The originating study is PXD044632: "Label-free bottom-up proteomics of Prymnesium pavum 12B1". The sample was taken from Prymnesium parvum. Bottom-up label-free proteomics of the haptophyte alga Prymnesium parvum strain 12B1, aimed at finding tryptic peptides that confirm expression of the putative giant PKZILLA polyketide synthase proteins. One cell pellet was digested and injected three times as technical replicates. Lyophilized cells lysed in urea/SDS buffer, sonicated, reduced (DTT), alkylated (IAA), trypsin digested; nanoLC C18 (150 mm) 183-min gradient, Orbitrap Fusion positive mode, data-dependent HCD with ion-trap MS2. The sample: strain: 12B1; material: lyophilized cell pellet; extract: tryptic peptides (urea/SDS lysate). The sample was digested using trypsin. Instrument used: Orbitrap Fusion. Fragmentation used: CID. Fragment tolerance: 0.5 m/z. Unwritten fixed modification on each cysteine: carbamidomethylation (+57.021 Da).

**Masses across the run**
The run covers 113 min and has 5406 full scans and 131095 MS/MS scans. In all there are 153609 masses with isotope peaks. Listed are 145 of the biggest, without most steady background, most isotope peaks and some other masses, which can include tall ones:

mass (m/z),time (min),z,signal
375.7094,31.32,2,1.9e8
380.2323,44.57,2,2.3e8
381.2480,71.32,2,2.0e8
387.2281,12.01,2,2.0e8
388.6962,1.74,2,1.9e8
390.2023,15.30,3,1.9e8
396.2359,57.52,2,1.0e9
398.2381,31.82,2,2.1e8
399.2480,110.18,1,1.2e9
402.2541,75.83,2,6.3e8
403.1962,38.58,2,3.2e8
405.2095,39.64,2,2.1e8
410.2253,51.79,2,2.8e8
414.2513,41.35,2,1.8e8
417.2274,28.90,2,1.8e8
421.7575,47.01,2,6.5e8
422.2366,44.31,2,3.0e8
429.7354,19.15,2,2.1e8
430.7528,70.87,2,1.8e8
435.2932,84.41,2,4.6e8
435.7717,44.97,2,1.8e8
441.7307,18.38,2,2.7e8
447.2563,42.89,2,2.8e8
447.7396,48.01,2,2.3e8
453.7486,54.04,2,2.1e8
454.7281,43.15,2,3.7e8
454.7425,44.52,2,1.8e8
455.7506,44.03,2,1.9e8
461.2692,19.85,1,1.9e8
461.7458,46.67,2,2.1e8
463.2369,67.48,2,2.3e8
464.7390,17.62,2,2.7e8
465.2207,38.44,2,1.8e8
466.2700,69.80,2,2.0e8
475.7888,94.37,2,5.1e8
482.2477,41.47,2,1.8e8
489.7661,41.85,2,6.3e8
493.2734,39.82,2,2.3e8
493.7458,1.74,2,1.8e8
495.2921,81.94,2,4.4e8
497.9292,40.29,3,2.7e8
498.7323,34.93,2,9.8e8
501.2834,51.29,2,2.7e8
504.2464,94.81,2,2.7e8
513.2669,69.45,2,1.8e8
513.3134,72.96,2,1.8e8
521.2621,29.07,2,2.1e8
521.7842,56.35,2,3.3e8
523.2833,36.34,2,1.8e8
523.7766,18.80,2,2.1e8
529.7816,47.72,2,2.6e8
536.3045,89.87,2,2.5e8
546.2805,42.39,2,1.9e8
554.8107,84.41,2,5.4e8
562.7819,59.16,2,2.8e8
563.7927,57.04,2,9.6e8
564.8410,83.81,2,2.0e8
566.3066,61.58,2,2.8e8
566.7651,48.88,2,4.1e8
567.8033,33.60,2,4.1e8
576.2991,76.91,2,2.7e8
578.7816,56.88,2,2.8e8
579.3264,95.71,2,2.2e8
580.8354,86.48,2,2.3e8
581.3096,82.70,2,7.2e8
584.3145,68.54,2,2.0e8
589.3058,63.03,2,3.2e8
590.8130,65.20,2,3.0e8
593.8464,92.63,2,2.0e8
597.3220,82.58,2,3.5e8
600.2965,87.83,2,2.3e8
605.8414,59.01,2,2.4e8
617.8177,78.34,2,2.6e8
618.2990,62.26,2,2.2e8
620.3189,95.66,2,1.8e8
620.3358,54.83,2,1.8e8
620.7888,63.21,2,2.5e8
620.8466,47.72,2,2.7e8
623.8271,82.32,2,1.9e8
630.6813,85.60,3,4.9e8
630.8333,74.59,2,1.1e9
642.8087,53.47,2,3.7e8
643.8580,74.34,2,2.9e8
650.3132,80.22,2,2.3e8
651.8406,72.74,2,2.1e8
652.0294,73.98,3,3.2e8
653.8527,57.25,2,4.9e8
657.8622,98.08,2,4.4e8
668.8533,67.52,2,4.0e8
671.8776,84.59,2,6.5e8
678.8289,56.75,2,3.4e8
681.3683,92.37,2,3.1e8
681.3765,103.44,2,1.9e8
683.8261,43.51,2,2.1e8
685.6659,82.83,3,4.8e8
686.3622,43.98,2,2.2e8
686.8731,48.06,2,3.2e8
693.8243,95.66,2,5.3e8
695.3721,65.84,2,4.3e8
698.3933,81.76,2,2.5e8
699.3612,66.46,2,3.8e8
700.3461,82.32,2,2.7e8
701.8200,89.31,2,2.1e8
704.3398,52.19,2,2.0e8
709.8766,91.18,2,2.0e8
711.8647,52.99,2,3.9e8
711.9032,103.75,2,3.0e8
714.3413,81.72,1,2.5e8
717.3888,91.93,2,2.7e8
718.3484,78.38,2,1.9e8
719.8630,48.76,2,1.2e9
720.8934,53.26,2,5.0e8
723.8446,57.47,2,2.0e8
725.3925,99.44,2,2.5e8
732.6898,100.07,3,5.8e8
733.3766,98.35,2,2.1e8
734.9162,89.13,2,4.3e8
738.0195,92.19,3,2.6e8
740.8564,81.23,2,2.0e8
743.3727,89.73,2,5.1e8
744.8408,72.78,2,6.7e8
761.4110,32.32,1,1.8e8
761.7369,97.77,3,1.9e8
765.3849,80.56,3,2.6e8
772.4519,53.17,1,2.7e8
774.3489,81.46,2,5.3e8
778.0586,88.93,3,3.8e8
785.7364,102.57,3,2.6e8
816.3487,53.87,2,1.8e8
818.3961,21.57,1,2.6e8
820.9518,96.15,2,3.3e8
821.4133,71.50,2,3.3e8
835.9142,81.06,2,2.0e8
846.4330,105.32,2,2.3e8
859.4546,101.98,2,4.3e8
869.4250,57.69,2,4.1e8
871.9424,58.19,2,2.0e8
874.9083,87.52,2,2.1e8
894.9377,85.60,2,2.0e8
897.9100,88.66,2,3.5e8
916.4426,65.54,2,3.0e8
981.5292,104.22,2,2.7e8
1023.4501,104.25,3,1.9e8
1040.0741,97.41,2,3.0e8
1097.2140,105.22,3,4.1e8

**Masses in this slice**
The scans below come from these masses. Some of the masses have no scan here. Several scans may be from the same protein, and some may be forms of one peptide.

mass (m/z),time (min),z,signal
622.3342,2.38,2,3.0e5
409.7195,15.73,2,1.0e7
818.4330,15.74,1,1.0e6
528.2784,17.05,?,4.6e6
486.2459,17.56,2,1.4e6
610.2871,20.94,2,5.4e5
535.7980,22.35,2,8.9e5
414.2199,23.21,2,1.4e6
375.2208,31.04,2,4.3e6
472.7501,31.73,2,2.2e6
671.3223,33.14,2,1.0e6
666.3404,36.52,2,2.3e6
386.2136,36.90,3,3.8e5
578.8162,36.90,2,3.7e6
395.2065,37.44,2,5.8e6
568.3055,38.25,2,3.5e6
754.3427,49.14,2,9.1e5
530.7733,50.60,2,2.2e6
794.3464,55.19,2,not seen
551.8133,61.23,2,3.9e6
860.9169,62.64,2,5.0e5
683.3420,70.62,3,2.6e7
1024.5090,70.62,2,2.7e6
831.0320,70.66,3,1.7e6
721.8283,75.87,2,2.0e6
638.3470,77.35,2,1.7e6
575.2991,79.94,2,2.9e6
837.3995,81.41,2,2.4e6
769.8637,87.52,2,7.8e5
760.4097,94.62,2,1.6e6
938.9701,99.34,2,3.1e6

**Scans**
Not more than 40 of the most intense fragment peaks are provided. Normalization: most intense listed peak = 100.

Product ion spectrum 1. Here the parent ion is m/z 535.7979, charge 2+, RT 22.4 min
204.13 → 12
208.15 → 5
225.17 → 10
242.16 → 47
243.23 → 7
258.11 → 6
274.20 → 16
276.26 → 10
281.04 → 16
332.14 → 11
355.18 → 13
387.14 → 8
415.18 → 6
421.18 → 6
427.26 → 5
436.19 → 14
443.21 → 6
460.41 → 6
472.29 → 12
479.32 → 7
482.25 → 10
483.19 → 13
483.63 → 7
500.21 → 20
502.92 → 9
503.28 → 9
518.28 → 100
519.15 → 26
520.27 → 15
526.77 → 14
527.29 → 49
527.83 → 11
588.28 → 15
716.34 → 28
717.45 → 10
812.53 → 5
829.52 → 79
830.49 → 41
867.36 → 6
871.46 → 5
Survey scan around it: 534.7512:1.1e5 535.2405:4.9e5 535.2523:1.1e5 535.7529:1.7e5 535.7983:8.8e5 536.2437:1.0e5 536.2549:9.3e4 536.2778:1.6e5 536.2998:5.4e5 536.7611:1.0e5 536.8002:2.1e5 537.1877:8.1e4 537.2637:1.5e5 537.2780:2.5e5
Candidate: LQLQQQQGK (prob. 99%)
Source protein: Vacuolar protein 14 C-terminal Fig4-binding domain-containing protein (AB1Y20_010115, A0AB34K7Z3)
Fragment ions: y2 = 204.13 | b2-NH3 = 225.17 | b2 = 242.16 | y3 = 332.14 | b3 = 355.18 | y7^2 = 415.18 | y4-NH3 = 443.21 | y8^2 = 479.32 | b4 = 483.19 | precursor-H2O^2 = 526.77 | y5 = 588.28 | y6 = 716.34 | y6 M+1 = 717.45 | y7-NH3 = 812.53 | y7 = 829.52 | y7 M+1 = 830.49 | b7 = 867.36

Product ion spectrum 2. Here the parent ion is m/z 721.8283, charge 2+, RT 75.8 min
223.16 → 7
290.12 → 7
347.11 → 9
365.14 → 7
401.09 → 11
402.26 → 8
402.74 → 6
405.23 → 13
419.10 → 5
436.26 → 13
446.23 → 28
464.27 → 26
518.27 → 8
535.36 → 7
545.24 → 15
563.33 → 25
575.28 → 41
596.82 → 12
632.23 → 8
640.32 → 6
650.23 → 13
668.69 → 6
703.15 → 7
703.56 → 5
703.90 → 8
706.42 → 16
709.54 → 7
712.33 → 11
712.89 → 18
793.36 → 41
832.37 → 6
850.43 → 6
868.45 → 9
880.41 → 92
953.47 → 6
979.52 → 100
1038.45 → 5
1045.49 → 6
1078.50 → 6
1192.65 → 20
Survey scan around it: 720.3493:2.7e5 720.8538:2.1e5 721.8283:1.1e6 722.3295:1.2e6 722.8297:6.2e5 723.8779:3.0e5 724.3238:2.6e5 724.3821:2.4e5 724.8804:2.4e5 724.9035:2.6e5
Candidate: SYGGVVSSMGLDDR (prob. 99%)
Source protein: glucan endo-1,3-beta-D-glucosidase (AB1Y20_000769, A0AB34K8Y8)
Fragment ions: a2 = 223.16 | b4-H2O = 347.11 | b4 = 365.14 | y3 = 405.23 | a5 = 436.26 | b5-H2O = 446.23 | b5 = 464.27 | y4 = 518.27 | a6 = 535.36 | b6-H2O = 545.24 | b6 = 563.33 | y5 = 575.28 | y12^2 = 596.82 | b7-H2O = 632.23 | b7 = 650.23 | y6 = 706.42 | precursor-H2O^2 = 712.89 | y7 = 793.36 | b9-H2O = 850.43 | b9 = 868.45 | y8 = 880.41 | y9 = 979.52 | b11 = 1038.45 | y10 = 1078.50 | y12 = 1192.65

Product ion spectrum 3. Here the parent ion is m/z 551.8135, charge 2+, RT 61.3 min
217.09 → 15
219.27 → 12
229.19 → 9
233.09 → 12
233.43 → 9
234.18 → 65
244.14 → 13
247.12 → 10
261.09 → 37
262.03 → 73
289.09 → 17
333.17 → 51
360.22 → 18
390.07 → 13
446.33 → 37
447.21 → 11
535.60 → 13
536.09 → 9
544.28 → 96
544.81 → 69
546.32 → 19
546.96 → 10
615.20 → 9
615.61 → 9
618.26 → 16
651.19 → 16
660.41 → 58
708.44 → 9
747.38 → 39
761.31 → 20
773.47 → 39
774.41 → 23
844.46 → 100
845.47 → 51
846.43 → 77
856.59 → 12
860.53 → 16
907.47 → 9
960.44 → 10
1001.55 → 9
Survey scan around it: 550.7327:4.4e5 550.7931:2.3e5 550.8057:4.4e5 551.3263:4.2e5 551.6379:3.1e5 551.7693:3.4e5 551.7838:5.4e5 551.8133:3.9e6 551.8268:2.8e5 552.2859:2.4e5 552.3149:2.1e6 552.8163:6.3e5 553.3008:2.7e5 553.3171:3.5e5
Candidate: not identified

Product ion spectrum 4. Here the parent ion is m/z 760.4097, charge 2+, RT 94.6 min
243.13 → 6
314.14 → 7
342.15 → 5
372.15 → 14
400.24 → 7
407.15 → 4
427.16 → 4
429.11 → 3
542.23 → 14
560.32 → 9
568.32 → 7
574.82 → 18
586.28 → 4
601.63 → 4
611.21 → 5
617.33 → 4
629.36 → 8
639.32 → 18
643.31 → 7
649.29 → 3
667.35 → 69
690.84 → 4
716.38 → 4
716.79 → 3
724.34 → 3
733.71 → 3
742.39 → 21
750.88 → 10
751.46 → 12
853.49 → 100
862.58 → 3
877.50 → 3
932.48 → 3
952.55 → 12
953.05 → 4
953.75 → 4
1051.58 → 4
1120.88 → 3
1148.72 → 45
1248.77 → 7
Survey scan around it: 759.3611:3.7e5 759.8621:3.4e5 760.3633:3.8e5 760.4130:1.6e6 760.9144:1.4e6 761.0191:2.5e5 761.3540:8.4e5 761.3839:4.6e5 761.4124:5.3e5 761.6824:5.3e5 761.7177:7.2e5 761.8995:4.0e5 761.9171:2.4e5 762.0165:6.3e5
Candidate: LEEPVVPIGWGAPR (prob. 99%)
Source protein: glucan endo-1,3-beta-D-glucosidase (AB1Y20_000769, A0AB34K8Y8)
Fragment ions: b2 = 243.13 | b3 = 372.15 | y4 = 400.24 | y8^2 = 427.16 | y11^2 = 574.82 | y5 = 586.28 | y12^2 or a6 = 639.32 | y6 = 643.31 | b6-H2O = 649.29 | b6 = 667.35 | precursor-H2O^2 = 751.46 | y8 = 853.49 | b8 = 877.50 | y9 = 952.55 | y10 = 1051.58 | y11 = 1148.72 | b12 = 1248.77

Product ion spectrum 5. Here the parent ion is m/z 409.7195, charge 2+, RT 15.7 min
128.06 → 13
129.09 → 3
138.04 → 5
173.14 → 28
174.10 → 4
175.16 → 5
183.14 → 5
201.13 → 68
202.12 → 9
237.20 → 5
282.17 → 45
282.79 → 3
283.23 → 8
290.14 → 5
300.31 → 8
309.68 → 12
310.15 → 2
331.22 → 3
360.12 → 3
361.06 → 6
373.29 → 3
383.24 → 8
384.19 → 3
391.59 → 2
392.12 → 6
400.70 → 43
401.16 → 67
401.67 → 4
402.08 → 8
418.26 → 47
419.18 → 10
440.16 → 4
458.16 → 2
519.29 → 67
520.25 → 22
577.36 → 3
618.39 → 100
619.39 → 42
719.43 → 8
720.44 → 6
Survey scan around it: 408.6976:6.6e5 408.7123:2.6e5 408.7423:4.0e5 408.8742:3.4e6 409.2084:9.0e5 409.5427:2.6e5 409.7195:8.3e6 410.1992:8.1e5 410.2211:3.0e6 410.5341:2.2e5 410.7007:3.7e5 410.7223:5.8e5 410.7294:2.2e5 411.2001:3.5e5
Candidate: VTVTGADR (prob. 99%)
Source protein: ACT domain-containing protein (AB1Y20_002612, A0AB34J9J7)
Fragment ions: a2 = 173.14 | y1 = 175.16 | b2-H2O = 183.14 | b2 = 201.13 | b3-H2O = 282.17 | y2 = 290.14 | b3 = 300.31 | y6^2 = 309.68 | a4 = 373.29 | b4-H2O = 383.24 | b4-H2O M+1 = 384.19 | precursor-H2O^2 = 400.70 | y4 = 418.26 | y4 M+1 = 419.18 | b5 = 458.16 | y5 = 519.29 | y5 M+1 = 520.25 | y6 = 618.39 | y6 M+1 = 619.39 | y7 = 719.43

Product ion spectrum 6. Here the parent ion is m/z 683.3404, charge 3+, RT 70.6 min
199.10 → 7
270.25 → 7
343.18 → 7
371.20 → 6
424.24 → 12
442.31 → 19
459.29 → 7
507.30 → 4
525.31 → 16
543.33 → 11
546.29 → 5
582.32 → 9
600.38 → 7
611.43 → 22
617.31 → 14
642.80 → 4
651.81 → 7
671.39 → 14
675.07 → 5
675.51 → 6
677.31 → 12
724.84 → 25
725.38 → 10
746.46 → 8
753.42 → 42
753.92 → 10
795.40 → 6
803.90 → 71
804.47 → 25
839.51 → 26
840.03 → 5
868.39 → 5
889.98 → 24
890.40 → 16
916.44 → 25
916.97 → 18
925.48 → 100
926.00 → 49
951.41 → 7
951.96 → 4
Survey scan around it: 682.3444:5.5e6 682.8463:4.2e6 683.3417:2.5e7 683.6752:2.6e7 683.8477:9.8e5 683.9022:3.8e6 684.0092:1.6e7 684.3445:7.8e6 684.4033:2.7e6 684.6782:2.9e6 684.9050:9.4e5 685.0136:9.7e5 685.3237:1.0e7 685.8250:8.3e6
Candidate: VVATATGPDRPDALTCFTR (prob. 90%)
Source protein: ACT domain-containing protein (AB1Y20_002612, A0AB34J9J7)
Fragment ions: b2 = 199.10 | b3 = 270.25 | b4 = 371.20 | b5-H2O = 424.24 | b5 = 442.31 | b6-H2O = 525.31 | b6 = 543.33 | b7 = 600.38 | b13-H2O^2 or y17^3 = 617.31 | y13^2 = 753.42 | y14^2 = 803.90 | y15^2 = 839.51 | y7 = 868.39 | y16^2 = 889.98 | y17-H2O^2 = 916.44 | y17^2 = 925.48

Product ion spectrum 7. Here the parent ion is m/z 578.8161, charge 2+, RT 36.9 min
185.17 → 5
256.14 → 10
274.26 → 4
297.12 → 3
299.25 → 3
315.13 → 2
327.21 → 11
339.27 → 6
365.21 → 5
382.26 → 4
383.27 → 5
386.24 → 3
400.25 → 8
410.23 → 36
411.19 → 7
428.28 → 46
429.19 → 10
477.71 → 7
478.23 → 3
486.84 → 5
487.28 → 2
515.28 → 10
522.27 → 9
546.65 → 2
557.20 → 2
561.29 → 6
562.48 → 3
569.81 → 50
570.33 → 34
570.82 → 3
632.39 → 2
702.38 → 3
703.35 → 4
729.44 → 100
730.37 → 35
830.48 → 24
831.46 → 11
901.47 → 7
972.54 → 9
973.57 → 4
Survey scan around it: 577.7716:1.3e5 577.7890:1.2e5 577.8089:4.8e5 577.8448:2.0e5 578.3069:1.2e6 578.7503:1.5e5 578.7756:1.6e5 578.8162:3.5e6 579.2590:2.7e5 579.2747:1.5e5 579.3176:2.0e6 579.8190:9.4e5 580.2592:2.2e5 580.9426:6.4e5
Candidate: LAAATPGTAEVR (prob. 99%)
Source protein: Uncharacterized protein (AB1Y20_016408, A0AB34IF34)
Fragment ions: b2 = 185.17 | b3 = 256.14 | y2 = 274.26 | a4 = 299.25 | b4 = 327.21 | y7^2 = 365.21 | y3-NH3 = 386.24 | a5 = 400.25 | b5-H2O = 410.23 | b5-H2O M+1 = 411.19 | b5 = 428.28 | b5 M+1 = 429.19 | y10^2 = 486.84 | y11^2 = 522.27 | precursor-H2O^2 = 569.81 | y6 = 632.39 | y7 = 729.44 | y7 M+1 = 730.37 | y8 = 830.48 | y8 M+1 = 831.46 | y9 = 901.47 | y10 = 972.54 | y10 M+1 = 973.57

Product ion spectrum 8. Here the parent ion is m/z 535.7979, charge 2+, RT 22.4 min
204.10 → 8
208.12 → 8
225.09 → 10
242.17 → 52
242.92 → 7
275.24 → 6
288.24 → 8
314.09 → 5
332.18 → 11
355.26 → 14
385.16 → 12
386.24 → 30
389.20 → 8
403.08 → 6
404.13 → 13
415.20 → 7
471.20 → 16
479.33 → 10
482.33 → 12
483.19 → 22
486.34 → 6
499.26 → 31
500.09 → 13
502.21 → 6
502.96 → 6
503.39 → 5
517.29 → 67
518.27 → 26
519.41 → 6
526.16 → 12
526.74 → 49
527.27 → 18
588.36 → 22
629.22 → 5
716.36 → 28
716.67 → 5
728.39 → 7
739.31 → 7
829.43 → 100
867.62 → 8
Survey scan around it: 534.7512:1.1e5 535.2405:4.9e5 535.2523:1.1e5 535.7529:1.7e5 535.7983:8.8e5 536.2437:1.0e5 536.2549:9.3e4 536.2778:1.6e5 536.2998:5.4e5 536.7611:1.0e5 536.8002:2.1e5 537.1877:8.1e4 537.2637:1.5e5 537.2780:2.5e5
The same precursor as scan 1 and at about the same time. Shared peaks include scan 1's b4, y2, y3, y5, y6, y7, y7^2 and y8^2.
Candidate: LQLQQQQGK (prob. 99%)
Source protein: Vacuolar protein 14 C-terminal Fig4-binding domain-containing protein (AB1Y20_010115, A0AB34K7Z3)
Fragment ions: y2 = 204.10 | b2-NH3 = 225.09 | b2 = 242.17 | y3-H2O = 314.09 | y3 = 332.18 | b3 = 355.26 | y7^2 = 415.20 | y8^2 = 479.33 | b4 = 483.19 | precursor-H2O^2 = 526.74 | y5 = 588.36 | y6 = 716.36 | b6 = 739.31 | y7 = 829.43

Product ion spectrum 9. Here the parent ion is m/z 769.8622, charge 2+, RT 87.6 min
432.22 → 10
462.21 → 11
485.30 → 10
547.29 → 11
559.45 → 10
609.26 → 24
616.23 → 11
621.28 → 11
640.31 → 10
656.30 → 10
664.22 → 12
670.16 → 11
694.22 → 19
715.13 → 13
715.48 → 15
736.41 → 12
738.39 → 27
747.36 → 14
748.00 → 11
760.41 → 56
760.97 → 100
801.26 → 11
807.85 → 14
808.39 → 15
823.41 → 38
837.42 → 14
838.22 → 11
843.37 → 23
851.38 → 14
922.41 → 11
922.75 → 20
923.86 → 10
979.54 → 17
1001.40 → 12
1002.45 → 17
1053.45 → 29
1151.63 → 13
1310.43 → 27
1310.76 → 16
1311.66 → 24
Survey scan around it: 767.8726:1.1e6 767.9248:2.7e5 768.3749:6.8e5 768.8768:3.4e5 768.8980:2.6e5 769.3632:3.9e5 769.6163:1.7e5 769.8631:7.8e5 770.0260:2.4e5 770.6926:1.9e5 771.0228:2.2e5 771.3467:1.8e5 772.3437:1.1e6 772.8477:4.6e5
Candidate: SDGQTAQLEFTWR (prob. 99%)
Source protein: glucan endo-1,3-beta-D-glucosidase (AB1Y20_000769, A0AB34K8Y8)
Fragment ions: y3 = 462.21 | y4 = 609.26 | y10^2 = 640.31 | y5 = 738.39 | precursor-H2O^2 = 760.97 | b8 = 801.26 | y6 = 851.38 | y7 = 979.54 | y9 = 1151.63

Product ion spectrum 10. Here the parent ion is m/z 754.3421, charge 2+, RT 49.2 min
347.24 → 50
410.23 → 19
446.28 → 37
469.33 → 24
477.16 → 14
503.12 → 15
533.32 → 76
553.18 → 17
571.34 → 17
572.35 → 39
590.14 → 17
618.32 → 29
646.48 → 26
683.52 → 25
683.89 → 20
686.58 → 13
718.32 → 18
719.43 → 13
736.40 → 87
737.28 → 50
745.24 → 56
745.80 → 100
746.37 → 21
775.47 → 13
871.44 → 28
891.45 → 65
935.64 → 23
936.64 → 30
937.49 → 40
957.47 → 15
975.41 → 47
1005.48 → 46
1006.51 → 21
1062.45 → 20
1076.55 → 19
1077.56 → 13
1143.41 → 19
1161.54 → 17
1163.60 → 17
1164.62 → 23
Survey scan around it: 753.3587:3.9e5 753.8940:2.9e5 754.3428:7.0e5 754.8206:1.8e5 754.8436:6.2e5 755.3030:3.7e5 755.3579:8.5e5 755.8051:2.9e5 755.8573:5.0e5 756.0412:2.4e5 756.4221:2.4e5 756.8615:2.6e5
Candidate: AASDSADDELSVTAR (prob. 99%)
Source protein: Proteophosphoglycan ppg4 (AB1Y20_007543, A0AB34IXA5)
Fragment ions: y3 = 347.24 | y4 = 446.28 | y5 = 533.32 | b7 = 618.32 | y6 = 646.48 | y13^2 = 683.52 | precursor-H2O^2 = 745.80 | y7 = 775.47 | b10-H2O = 957.47 | b10 = 975.41 | y9 = 1005.48 | y9 M+1 = 1006.51 | b11 = 1062.45 | y10 = 1076.55 | y10 M+1 = 1077.56 | b12-H2O = 1143.41 | b12 = 1161.54 | y11 = 1163.60

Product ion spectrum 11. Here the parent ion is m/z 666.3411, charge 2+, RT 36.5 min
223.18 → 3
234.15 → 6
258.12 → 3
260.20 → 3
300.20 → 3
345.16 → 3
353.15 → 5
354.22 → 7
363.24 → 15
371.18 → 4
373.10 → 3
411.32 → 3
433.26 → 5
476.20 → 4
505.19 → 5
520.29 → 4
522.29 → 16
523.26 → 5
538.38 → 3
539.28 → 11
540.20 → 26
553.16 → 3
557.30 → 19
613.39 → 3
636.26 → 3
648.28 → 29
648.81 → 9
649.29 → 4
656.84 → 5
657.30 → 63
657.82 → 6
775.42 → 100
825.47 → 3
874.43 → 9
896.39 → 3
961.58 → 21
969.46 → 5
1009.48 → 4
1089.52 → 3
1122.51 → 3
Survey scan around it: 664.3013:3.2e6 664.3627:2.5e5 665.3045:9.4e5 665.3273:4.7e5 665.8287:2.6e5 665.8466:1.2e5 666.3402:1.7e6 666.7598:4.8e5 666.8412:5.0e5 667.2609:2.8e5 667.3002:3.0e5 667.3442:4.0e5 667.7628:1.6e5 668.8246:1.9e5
Candidate: ANGQSVPTTISEK (prob. 99%)
Source protein: glucan endo-1,3-beta-D-glucosidase (AB1Y20_000769, A0AB34K8Y8)
Fragment ions: y2-H2O = 258.12 | y3-H2O = 345.16 | b4-H2O = 353.15 | b4-NH3 = 354.22 | y3 = 363.24 | b4 = 371.18 | y4 = 476.20 | b6-H2O = 539.28 | b6-NH3 = 540.20 | b6 = 557.30 | b7-H2O = 636.26 | precursor-H2O^2 = 657.30 | y7 = 775.42 | y8 = 874.43 | y9 = 961.58 | b10 = 969.46 | y10 = 1089.52

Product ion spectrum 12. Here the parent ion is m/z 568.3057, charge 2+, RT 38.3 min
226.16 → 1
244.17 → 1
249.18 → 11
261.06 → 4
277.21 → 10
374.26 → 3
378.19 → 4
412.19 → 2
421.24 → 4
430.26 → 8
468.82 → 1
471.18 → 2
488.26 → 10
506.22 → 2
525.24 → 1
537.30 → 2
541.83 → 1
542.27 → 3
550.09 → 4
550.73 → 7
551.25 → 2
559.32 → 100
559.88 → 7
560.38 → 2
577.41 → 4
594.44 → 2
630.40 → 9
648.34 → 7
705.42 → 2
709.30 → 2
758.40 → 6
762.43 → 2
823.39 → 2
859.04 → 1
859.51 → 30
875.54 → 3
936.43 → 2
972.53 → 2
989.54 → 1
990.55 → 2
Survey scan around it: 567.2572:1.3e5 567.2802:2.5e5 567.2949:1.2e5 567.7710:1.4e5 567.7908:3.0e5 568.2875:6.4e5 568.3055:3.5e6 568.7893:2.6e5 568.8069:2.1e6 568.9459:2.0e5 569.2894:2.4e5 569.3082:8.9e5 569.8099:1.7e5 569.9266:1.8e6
Candidate: LYTQAANLNK (prob. 99%)
Source protein: Uncharacterized protein (AB1Y20_016408, A0AB34IF34)
Fragment ions: a2 = 249.18 | y2 = 261.06 | b2 = 277.21 | y3 = 374.26 | b3 = 378.19 | y8-H2O^2 = 421.24 | y8^2 = 430.26 | y4-NH3 = 471.18 | y4 or b4-H2O = 488.26 | b4 = 506.22 | y5-NH3 = 542.27 | b5 = 577.41 | y6 = 630.40 | b6 = 648.34 | y7 = 758.40 | y8 = 859.51 | b8 = 875.54 | b9 = 989.54

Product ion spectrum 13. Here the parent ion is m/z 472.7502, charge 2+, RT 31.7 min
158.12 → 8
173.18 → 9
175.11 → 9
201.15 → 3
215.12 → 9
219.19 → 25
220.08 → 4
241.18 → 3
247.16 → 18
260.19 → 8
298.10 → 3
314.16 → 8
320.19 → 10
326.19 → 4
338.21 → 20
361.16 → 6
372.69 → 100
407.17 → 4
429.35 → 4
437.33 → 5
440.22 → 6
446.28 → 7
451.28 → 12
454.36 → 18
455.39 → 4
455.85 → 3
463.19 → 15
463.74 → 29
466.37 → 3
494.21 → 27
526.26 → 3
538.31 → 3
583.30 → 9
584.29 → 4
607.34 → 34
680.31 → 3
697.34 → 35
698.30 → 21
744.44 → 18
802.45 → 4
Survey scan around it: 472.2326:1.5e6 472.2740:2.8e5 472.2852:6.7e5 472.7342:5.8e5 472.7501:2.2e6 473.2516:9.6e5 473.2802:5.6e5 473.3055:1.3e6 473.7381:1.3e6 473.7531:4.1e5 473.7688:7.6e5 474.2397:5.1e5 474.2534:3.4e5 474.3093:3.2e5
Candidate: SIHLSTMR (prob. 99%)
Source protein: ACT domain-containing protein (AB1Y20_002612, A0AB34J9J7)
Fragment ions: y1-NH3 = 158.12 | a2 = 173.18 | y1 = 175.11 | b2 = 201.15 | b3-H2O = 320.19 | b3 = 338.21 | y6^2 = 372.69 | y3 = 407.17 | y7^2 = 429.35 | b4 = 451.28 | precursor-H2O^2 = 463.74 | y4 = 494.21 | b5 = 538.31 | y5 = 607.34 | y6 = 744.44

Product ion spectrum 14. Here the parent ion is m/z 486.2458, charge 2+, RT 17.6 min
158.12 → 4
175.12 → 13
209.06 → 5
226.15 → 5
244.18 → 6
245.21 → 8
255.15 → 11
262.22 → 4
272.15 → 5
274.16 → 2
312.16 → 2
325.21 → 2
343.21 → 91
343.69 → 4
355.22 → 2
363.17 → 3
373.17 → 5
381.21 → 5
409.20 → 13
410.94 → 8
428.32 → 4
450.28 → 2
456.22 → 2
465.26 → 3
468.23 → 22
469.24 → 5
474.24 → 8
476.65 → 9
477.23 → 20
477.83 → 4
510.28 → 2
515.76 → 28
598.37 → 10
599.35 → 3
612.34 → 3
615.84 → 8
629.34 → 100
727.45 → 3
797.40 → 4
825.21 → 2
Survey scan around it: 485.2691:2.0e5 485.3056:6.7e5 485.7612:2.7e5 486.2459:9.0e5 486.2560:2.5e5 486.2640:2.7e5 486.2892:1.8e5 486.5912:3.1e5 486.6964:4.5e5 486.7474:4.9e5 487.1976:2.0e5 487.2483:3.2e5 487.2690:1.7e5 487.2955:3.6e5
Candidate: RDELDPAR (prob. 45%)
Source protein: Uncharacterized protein (AB1Y20_016408, A0AB34IF34), if the peptide is right
Fragment ions: y1-NH3 = 158.12 | y1 = 175.12 | a2 = 244.18 | b2-NH3 = 255.15 | b2 = 272.15 | y3-H2O = 325.21 | y3 = 343.21 | a3 = 373.17 | precursor-H2O^2 = 477.23 | b5-NH3 = 612.34 | b5 = 629.34

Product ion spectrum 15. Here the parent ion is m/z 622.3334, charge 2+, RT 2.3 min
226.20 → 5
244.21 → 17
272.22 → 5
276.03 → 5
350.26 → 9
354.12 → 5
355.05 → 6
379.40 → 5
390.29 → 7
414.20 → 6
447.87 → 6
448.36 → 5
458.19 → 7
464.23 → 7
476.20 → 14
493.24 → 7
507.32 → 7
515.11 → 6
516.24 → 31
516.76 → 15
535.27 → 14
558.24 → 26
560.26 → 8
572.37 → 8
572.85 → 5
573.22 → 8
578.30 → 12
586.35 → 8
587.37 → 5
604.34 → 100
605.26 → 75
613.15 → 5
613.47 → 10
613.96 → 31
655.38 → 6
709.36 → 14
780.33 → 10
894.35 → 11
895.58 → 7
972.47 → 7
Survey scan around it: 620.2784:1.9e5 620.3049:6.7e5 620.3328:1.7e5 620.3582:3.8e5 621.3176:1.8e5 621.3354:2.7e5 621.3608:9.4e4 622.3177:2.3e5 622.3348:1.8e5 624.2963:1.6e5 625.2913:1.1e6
Candidate: VLHNAHSAAAPR (prob. 99%)
Source protein: Uncharacterized protein (AB1Y20_016408, A0AB34IF34)
Fragment ions: y2 = 272.22 | b3 = 350.26 | y4 = 414.20 | y9^2 = 447.87 | b4 = 464.23 | a5 = 507.32 | y10^2 = 516.24 | b5 = 535.27 | y6 = 572.37 | y11^2 = 572.85 | precursor-H2O^2 = 613.47 | b6-NH3 = 655.38 | y7 = 709.36 | y8 = 780.33 | y9 = 894.35 | b10 = 972.47

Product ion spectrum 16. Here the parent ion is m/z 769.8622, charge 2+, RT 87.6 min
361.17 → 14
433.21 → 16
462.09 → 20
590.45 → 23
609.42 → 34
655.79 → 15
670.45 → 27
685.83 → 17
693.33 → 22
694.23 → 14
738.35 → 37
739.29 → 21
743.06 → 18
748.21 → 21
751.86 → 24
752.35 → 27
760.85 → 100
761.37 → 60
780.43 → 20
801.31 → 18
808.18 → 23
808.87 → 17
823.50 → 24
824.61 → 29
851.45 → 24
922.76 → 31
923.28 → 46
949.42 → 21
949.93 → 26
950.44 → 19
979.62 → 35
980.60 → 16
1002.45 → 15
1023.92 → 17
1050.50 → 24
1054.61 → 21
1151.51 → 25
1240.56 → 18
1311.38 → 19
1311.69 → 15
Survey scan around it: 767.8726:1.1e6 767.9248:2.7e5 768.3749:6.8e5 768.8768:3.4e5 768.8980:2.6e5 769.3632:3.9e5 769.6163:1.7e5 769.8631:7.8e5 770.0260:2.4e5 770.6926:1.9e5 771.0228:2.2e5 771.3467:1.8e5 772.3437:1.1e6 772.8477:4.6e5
Same precursor as scan 9 and at about the same time. Shared peaks include scan 9's b8, y3, y4, y5, y6, y7 and y9.
Candidate: SDGQTAQLEFTWR (prob. 99%)
Source protein: glucan endo-1,3-beta-D-glucosidase (AB1Y20_000769, A0AB34K8Y8)
Fragment ions: y2 = 361.17 | y3 = 462.09 | y4 = 609.42 | y5 = 738.35 | y5 M+1 = 739.29 | precursor-H2O^2 = 760.85 | b8 = 801.31 | y6 = 851.45 | y7 = 979.62 | y7 M+1 = 980.60 | y8 = 1050.50 | y9 = 1151.51

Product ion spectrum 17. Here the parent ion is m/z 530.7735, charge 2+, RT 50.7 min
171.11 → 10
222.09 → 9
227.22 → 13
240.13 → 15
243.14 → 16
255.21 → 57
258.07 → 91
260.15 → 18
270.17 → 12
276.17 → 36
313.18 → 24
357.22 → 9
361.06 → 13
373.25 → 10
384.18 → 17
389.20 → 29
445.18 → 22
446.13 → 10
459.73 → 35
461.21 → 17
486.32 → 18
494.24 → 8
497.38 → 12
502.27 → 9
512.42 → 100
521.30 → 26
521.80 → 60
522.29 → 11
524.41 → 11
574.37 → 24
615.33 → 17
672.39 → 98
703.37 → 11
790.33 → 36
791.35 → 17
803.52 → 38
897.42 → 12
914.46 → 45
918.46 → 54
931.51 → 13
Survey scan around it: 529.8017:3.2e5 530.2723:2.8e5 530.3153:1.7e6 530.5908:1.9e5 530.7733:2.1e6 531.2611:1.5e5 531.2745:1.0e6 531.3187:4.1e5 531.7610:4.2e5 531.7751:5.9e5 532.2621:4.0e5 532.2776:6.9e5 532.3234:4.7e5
Candidate: AADMGNQLLK (prob. 99%)
Source protein: Uncharacterized protein (AB1Y20_016408, A0AB34IF34)
Fragment ions: b3-H2O = 240.13 | y2-NH3 = 243.14 | b3 = 258.07 | y2 = 260.15 | a4 = 361.06 | y3 = 373.25 | b4 = 389.20 | y8^2 = 459.73 | precursor-H2O^2 = 521.80 | y5 = 615.33 | y6 = 672.39 | y7 = 803.52 | b9-NH3 = 897.42 | b9 = 914.46 | y8 = 918.46

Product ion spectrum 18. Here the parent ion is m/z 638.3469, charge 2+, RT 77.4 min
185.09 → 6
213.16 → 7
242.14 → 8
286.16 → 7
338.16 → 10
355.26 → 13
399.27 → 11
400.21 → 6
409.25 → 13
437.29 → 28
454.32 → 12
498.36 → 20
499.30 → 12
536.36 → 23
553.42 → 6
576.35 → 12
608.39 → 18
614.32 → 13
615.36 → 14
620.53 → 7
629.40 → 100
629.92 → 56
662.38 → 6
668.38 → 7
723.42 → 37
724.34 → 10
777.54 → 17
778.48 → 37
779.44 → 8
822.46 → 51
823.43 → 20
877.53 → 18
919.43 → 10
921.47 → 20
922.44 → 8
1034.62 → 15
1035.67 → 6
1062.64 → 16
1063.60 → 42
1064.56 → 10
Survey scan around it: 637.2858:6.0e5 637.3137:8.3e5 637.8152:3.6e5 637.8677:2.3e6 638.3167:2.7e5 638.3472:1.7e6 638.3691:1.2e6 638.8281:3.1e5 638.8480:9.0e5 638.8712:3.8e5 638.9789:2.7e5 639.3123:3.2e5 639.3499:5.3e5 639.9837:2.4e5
Candidate: QLLVVDPYGSGK (prob. 90%)
Source protein: glucan endo-1,3-beta-D-glucosidase (AB1Y20_000769, A0AB34K8Y8)
Fragment ions: b2 = 242.14 | b3-NH3 = 338.16 | b3 = 355.26 | b4-NH3 = 437.29 | b4 = 454.32 | b5-NH3 = 536.36 | b5 = 553.42 | y6 = 608.39 | precursor-H2O^2 = 629.40 | b6 = 668.38 | y7 = 723.42 | y7 M+1 = 724.34 | y8 = 822.46 | y8 M+1 = 823.43 | y9 = 921.47 | y9 M+1 = 922.44 | y10 = 1034.62 | y10 M+1 = 1035.67

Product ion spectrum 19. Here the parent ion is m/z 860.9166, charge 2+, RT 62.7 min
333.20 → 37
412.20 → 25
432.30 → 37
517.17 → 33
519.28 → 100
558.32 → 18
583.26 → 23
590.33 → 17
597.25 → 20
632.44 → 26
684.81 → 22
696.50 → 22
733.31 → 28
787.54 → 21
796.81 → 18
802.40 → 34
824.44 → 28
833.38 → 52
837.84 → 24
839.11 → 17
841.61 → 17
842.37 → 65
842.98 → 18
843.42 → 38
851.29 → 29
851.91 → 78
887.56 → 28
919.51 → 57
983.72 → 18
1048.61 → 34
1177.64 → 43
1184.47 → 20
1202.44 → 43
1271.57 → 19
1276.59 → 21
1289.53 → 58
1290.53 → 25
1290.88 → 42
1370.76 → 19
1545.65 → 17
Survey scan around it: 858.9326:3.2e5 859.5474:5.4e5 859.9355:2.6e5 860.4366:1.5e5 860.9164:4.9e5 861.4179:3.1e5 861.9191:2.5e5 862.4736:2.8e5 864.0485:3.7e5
Candidate: GASASAVEEGETISVASR (prob. 99%)
Source protein: Proteophosphoglycan ppg4 (AB1Y20_007543, A0AB34IXA5)
Fragment ions: y3 = 333.20 | y4 = 432.30 | y5 = 519.28 | y6 = 632.44 | y7 = 733.31 | y16^2 = 796.81 | b9 = 802.40 | precursor-H2O^2 = 851.91 | y9 = 919.51 | y10 = 1048.61 | y11 = 1177.64 | b13-H2O = 1184.47 | b13 = 1202.44 | b14-H2O = 1271.57 | y12 = 1276.59 | b14 = 1289.53 | b14 M+1 = 1290.53 | b15-H2O = 1370.76

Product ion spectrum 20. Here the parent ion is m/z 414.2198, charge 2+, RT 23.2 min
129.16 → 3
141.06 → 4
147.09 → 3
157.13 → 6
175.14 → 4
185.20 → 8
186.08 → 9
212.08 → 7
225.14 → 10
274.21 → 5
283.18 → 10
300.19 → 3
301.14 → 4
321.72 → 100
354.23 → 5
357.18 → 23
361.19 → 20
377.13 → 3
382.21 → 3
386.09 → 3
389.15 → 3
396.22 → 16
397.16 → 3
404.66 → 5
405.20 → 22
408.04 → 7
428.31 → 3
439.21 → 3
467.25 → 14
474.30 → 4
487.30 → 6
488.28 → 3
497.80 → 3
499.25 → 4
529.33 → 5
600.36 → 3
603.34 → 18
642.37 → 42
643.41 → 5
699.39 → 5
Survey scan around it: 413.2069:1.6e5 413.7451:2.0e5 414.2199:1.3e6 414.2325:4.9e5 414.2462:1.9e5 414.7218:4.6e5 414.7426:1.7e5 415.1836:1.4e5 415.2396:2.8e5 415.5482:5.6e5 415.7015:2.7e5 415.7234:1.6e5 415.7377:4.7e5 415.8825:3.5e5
Candidate: GGAPALGER (prob. 99%)
Source protein: Pyridine nucleotide-disulphide oxidoreductase N-terminal domain-containing protein (AB1Y20_012931, A0AB34IL99)
Fragment ions: y1-H2O = 157.13 | y1 = 175.14 | b3 = 186.08 | b4 = 283.18 | y6^2 = 321.72 | b5 = 354.23 | y7^2 = 357.18 | y3 = 361.19 | precursor-H2O^2 = 405.20 | b6 = 467.25 | y4 = 474.30 | y6 = 642.37 | y6 M+1 = 643.41

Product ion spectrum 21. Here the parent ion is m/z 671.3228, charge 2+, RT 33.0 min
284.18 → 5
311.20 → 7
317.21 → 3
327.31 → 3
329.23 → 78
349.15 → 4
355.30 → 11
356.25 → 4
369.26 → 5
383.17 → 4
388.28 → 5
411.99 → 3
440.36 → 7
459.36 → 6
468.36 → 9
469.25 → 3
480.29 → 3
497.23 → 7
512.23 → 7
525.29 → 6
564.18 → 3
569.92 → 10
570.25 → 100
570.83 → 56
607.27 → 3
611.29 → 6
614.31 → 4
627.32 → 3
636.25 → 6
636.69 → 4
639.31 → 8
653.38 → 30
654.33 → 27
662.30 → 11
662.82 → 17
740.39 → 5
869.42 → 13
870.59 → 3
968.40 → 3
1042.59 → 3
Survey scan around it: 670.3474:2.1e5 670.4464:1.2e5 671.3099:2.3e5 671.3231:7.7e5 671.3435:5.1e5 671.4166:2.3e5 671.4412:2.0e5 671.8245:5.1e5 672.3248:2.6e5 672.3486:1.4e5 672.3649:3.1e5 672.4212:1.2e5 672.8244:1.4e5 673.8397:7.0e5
Candidate: GGTASVEEVEHAR (prob. 90%)
Source protein: Uncharacterized protein (AB1Y20_016408, A0AB34IF34)
Fragment ions: y3 = 383.17 | y4 = 512.23 | y5 = 611.29 | y11^2 = 614.31 | precursor-H2O^2 = 662.30 | y6 = 740.39 | y7 = 869.42 | y7 M+1 = 870.59 | y8 = 968.40

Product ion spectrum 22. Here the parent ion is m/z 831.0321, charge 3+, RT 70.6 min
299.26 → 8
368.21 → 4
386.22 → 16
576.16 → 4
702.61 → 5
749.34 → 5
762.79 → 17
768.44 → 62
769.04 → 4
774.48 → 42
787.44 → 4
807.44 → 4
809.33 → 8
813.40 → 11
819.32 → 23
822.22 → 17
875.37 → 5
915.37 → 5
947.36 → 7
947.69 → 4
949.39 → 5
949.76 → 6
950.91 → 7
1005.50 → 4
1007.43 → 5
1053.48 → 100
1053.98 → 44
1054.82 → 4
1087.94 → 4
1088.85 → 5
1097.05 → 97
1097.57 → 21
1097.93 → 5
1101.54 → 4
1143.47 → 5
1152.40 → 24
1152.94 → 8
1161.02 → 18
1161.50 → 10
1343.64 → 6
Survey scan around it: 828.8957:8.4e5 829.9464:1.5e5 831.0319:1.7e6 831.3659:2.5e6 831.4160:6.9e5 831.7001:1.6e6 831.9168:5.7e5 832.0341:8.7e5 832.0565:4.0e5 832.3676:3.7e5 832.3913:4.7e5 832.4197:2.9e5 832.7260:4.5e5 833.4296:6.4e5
Candidate: AVQSPDGSTLNEHNYEGGWNGMK (prob. 90%)
Source protein: Uncharacterized protein (AB1Y20_016408, A0AB34IF34)
Fragment ions: b3 = 299.26 | b4-H2O = 368.21 | b4 = 386.22 | y7 = 749.34 | y13^2 = 768.44 | y21^3 = 774.48 | y15^2 = 875.37 | y17^2 = 947.36 | y19^2 = 1053.48 | y20-H2O^2 = 1087.94 | y20^2 = 1097.05 | y21-H2O^2 or y21-NH3^2 = 1152.40 | y21^2 = 1161.02

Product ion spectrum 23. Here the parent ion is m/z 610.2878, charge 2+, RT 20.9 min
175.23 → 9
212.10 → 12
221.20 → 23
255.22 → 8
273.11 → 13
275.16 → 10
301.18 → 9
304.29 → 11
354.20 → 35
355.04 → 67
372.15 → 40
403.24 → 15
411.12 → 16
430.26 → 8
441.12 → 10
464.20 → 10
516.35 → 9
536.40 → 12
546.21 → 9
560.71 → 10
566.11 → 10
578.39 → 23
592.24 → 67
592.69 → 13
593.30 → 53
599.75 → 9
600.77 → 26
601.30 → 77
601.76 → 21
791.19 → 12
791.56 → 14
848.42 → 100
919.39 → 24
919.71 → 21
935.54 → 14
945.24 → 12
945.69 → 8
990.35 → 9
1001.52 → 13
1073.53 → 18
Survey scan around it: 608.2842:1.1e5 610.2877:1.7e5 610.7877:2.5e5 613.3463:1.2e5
Candidate: GTAAAGDCLQQK (prob. 99%)
Source protein: Pyridine nucleotide-disulphide oxidoreductase N-terminal domain-containing protein (AB1Y20_012931, A0AB34IL99)
Fragment ions: b3-H2O = 212.10 | a4 = 273.11 | y2 = 275.16 | b4 = 301.18 | b5-H2O = 354.20 | b5 = 372.15 | y3 = 403.24 | b6-H2O = 411.12 | y4 = 516.35 | precursor-H2O^2 = 601.30 | y6 = 791.56 | y7 = 848.42 | y8 = 919.39 | b10 = 945.24 | y9 = 990.35 | b11 = 1073.53

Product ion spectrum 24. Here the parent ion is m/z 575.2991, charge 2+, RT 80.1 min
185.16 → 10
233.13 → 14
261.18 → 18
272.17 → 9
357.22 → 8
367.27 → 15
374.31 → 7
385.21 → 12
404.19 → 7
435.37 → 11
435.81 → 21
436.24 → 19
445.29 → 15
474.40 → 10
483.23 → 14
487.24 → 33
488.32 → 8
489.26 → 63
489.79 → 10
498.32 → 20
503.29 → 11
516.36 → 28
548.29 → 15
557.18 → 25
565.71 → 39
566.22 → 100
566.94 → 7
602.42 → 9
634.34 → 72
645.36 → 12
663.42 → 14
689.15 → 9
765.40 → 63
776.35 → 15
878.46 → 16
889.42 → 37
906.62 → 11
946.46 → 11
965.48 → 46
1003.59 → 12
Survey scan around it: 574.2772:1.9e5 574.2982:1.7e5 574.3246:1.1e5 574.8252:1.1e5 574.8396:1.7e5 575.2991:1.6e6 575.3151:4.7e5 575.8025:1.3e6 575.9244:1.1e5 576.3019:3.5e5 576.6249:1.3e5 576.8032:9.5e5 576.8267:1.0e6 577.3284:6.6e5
Candidate: LASLMFPADGK (prob. 99%)
Source protein: Uncharacterized protein (AB1Y20_016408, A0AB34IF34)
Fragment ions: b2 = 185.16 | b3 = 272.17 | a4 = 357.22 | b4-H2O = 367.27 | y7-H2O^2 = 374.31 | b4 = 385.21 | y9-H2O^2 = 474.40 | y9^2 = 483.23 | y5 = 487.24 | y5 M+1 = 488.32 | b5-H2O = 498.32 | b5 = 516.36 | precursor-H2O^2 = 566.22 | y6 = 634.34 | b6-H2O = 645.36 | b6 = 663.42 | y7 = 765.40 | y8 = 878.46 | b9 = 946.46 | y9 = 965.48 | b10 = 1003.59

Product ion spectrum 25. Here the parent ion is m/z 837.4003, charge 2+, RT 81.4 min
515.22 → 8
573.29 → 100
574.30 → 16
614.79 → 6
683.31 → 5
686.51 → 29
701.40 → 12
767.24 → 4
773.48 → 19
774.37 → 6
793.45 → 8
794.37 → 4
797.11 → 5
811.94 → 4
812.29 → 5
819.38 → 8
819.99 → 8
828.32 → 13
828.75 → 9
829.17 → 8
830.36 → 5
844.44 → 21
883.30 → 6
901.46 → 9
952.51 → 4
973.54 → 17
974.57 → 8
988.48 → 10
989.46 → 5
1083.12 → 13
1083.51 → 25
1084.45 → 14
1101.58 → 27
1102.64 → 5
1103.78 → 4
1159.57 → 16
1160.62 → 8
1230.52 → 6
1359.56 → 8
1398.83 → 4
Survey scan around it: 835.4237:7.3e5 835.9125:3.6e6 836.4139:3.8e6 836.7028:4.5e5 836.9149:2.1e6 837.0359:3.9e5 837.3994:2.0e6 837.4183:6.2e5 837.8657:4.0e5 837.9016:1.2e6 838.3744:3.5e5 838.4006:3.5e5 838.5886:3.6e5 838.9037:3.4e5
Candidate: SQVEAWEASLPAEEK (prob. 99%)
Source protein: Uncharacterized protein (AB1Y20_016408, A0AB34IF34)
Fragment ions: b5 = 515.22 | y5 = 573.29 | y5 M+1 = 574.30 | b6-H2O = 683.31 | y6 = 686.51 | b6 = 701.40 | y7 = 773.48 | y7 M+1 = 774.37 | b7-H2O = 812.29 | precursor-H2O^2 = 828.32 | y8 = 844.44 | b8-H2O = 883.30 | b8 = 901.46 | y9 = 973.54 | y9 M+1 = 974.57 | b9 = 988.48 | b9 M+1 = 989.46 | b10-H2O = 1083.51 | b10-H2O M+1 = 1084.45 | b10 = 1101.58 | b10 M+1 = 1102.64 | y10 = 1159.57 | y10 M+1 = 1160.62 | y11 = 1230.52 | y12 = 1359.56 | b13 = 1398.83

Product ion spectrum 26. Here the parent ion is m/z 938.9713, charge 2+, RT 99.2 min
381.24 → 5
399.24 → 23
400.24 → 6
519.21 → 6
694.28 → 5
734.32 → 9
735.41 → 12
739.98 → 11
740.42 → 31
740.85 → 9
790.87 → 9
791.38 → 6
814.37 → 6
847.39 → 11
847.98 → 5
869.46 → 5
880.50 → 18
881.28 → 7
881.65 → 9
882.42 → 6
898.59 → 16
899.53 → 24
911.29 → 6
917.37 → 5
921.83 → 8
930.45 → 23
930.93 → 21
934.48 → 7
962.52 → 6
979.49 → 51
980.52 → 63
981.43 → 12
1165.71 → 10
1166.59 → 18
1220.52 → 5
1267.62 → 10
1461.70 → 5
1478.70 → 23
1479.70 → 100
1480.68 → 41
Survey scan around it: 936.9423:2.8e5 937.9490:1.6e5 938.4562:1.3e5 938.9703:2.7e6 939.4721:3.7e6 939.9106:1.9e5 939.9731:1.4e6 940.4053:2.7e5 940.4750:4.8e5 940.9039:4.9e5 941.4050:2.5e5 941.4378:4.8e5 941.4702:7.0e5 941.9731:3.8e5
Candidate: LALTPDTWPVDSATAYR (prob. 90%)
Source protein: Uncharacterized protein (AB1Y20_016408, A0AB34IF34)
Fragment ions: b4-H2O = 381.24 | b4 = 399.24 | b4 M+1 = 400.24 | b7-H2O = 694.28 | y13^2 = 739.98 | y14^2 = 790.87 | y15^2 = 847.39 | b8-H2O = 880.50 | b8 = 898.59 | precursor-NH3^2 = 930.93 | y9-NH3 = 962.52 | y9 = 979.49 | y10 = 1165.71 | y13-NH3 = 1461.70 | y13 = 1478.70

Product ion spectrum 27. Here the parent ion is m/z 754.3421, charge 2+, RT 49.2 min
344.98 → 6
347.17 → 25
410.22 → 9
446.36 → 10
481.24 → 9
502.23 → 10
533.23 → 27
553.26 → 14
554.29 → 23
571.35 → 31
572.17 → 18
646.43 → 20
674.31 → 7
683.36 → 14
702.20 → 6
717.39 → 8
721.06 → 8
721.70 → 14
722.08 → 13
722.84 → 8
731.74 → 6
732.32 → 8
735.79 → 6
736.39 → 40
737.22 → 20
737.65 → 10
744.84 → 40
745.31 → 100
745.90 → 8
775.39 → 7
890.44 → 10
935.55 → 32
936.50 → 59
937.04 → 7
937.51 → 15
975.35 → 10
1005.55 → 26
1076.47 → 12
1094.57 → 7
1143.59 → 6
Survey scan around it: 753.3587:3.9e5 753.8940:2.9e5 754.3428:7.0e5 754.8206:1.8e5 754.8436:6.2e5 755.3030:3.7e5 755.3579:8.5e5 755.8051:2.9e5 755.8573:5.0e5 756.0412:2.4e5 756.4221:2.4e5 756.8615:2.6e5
Same precursor as scan 10 and at about the same time. Shared peaks include that scan's y3, y4, y5, y6, y7, y9, y10 and y13^2.
Candidate: AASDSADDELSVTAR (prob. 99%)
Source protein: Proteophosphoglycan ppg4 (AB1Y20_007543, A0AB34IXA5)
Fragment ions: b4 = 344.98 | y3 = 347.17 | y4 = 446.36 | y5 = 533.23 | y6 = 646.43 | y13-H2O^2 = 674.31 | y13^2 = 683.36 | precursor-H2O^2 = 745.31 | y7 = 775.39 | y8 = 890.44 | b10 = 975.35 | y9 = 1005.55 | y10 = 1076.47 | b12-H2O = 1143.59

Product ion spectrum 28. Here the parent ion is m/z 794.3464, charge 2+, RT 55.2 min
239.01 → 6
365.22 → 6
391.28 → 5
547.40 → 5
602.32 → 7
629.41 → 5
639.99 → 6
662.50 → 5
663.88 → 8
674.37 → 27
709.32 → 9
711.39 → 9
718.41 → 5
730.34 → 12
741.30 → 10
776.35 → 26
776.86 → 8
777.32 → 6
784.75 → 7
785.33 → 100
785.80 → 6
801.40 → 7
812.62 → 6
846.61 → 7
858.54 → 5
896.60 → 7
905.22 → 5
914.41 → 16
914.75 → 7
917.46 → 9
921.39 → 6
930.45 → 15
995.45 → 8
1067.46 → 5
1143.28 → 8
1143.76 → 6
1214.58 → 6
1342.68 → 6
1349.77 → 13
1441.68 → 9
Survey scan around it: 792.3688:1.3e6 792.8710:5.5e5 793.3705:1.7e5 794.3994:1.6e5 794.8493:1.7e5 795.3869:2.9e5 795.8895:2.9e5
Candidate: SGASAAEDSTAFQSMK (prob. 90%)
Source protein: G-patch domain-containing protein (AB1Y20_021772, A0AB34JL65)
Fragment ions: y3 = 365.22 | y6 = 711.39 | b9 = 776.35 | precursor-H2O^2 = 785.33 | y7 = 812.62 | b11-H2O = 930.45 | a12 = 1067.46 | y11 = 1214.58 | b15 = 1441.68

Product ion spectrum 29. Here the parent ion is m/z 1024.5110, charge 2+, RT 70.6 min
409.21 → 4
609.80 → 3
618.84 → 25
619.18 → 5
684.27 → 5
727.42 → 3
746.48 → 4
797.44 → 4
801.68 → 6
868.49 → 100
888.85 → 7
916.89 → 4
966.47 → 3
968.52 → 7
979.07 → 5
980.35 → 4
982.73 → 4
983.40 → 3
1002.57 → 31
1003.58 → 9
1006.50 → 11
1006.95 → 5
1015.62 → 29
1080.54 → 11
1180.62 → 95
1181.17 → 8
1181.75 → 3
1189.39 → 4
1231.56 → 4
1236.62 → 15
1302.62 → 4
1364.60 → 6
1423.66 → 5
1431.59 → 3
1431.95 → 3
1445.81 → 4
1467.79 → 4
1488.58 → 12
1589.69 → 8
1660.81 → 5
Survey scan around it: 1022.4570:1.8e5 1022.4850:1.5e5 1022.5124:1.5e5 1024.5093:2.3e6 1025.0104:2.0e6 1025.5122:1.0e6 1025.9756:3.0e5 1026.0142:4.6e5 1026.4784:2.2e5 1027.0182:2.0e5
Candidate: VVATATGPDRPDALTCFTR (prob. 90%)
Source protein: ACT domain-containing protein (AB1Y20_002612, A0AB34J9J7)
Fragment ions: y10-H2O^2 = 609.80 | y10^2 = 618.84 | y5 = 684.27 | y6 = 797.44 | y7 = 868.49 | y8-NH3 = 966.47 | b10 = 968.52 | y8 = 983.40 | precursor-H2O^2 = 1015.62 | y9 = 1080.54 | b12 = 1180.62 | y10 = 1236.62 | b14 = 1364.60 | y12-NH3 = 1431.59 | y13-NH3 = 1488.58 | y14-NH3 = 1589.69 | y15-NH3 = 1660.81

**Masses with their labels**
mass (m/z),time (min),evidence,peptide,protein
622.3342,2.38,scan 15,VLHNAHSAAAPR,Uncharacterized protein (A0AB34IF34)
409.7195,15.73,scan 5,VTVTGADR,ACT domain-containing protein (A0AB34J9J7)
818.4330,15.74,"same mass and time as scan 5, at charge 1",VTVTGADR,ACT domain-containing protein (A0AB34J9J7)
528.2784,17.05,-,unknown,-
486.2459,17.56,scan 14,RDELDPAR (only a guess),"Uncharacterized protein (A0AB34IF34), if the peptide is right"
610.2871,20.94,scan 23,GTAAAGDCLQQK,Pyridine nucleotide-disulphide oxidoreductase N-terminal domain-containing protein (A0AB34IL99)
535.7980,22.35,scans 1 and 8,LQLQQQQGK,Vacuolar protein 14 C-terminal Fig4-binding domain-containing protein (A0AB34K7Z3)
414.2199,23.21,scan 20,GGAPALGER,Pyridine nucleotide-disulphide oxidoreductase N-terminal domain-containing protein (A0AB34IL99)
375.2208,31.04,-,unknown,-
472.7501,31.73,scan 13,SIHLSTMR,ACT domain-containing protein (A0AB34J9J7)
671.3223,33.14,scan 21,GGTASVEEVEHAR,Uncharacterized protein (A0AB34IF34)
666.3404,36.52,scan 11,ANGQSVPTTISEK,"glucan endo-1,3-beta-D-glucosidase (A0AB34K8Y8)"
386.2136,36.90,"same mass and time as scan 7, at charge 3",LAAATPGTAEVR,Uncharacterized protein (A0AB34IF34)
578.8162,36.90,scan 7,LAAATPGTAEVR,Uncharacterized protein (A0AB34IF34)
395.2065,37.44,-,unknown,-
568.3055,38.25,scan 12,LYTQAANLNK,Uncharacterized protein (A0AB34IF34)
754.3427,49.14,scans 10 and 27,AASDSADDELSVTAR,Proteophosphoglycan ppg4 (A0AB34IXA5)
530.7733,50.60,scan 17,AADMGNQLLK,Uncharacterized protein (A0AB34IF34)
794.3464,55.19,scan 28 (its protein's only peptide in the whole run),SGASAAEDSTAFQSMK,G-patch domain-containing protein (A0AB34JL65) (rests on one peptide)
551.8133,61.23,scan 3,unknown,-
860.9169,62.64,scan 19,GASASAVEEGETISVASR,Proteophosphoglycan ppg4 (A0AB34IXA5)
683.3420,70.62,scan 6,VVATATGPDRPDALTCFTR,ACT domain-containing protein (A0AB34J9J7)
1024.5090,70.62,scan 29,VVATATGPDRPDALTCFTR,ACT domain-containing protein (A0AB34J9J7)
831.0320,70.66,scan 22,AVQSPDGSTLNEHNYEGGWNGMK,Uncharacterized protein (A0AB34IF34)
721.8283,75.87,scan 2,SYGGVVSSMGLDDR,"glucan endo-1,3-beta-D-glucosidase (A0AB34K8Y8)"
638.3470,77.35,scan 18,QLLVVDPYGSGK,"glucan endo-1,3-beta-D-glucosidase (A0AB34K8Y8)"
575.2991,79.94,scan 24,LASLMFPADGK,Uncharacterized protein (A0AB34IF34)
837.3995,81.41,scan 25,SQVEAWEASLPAEEK,Uncharacterized protein (A0AB34IF34)
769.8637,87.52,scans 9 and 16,SDGQTAQLEFTWR,"glucan endo-1,3-beta-D-glucosidase (A0AB34K8Y8)"
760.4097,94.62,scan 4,LEEPVVPIGWGAPR,"glucan endo-1,3-beta-D-glucosidase (A0AB34K8Y8)"
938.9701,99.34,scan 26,LALTPDTWPVDSATAYR,Uncharacterized protein (A0AB34IF34)

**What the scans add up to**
- Scans 2, 4, 9, 11, 16 and 18: 5 peptides of glucan endo-1,3-beta-D-glucosidase (AB1Y20_000769, A0AB34K8Y8). These scans cover residues 432-444, 520-532, 583-596, 617-628 and 677-690 of its 1029 residues.
- Scans 5, 6, 13 and 29: 3 peptides of ACT domain-containing protein (AB1Y20_002612, A0AB34J9J7). These scans cover residues 5-23, 100-107 and 122-129 of its 194 residues.
- Scans 7, 12, 15, 17, 21, 22, 24, 25 and 26: 9 peptides of Uncharacterized protein (AB1Y20_016408, A0AB34IF34). These scans cover residues 36-47, 342-351, 383-395, 448-457, 585-624, 812-834 and 1072-1086 of its 1120 residues. Scan 14 may belong here too.
- Scans 10, 19 and 27: 2 peptides of Proteophosphoglycan ppg4 (AB1Y20_007543, A0AB34IXA5). These scans cover residues 112-129 and 211-225 of its 294 residues.
- Scans 20 and 23: 2 peptides of Pyridine nucleotide-disulphide oxidoreductase N-terminal domain-containing protein (AB1Y20_012931, A0AB34IL99). These scans cover residues 171-179 and 407-418 of its 471 residues.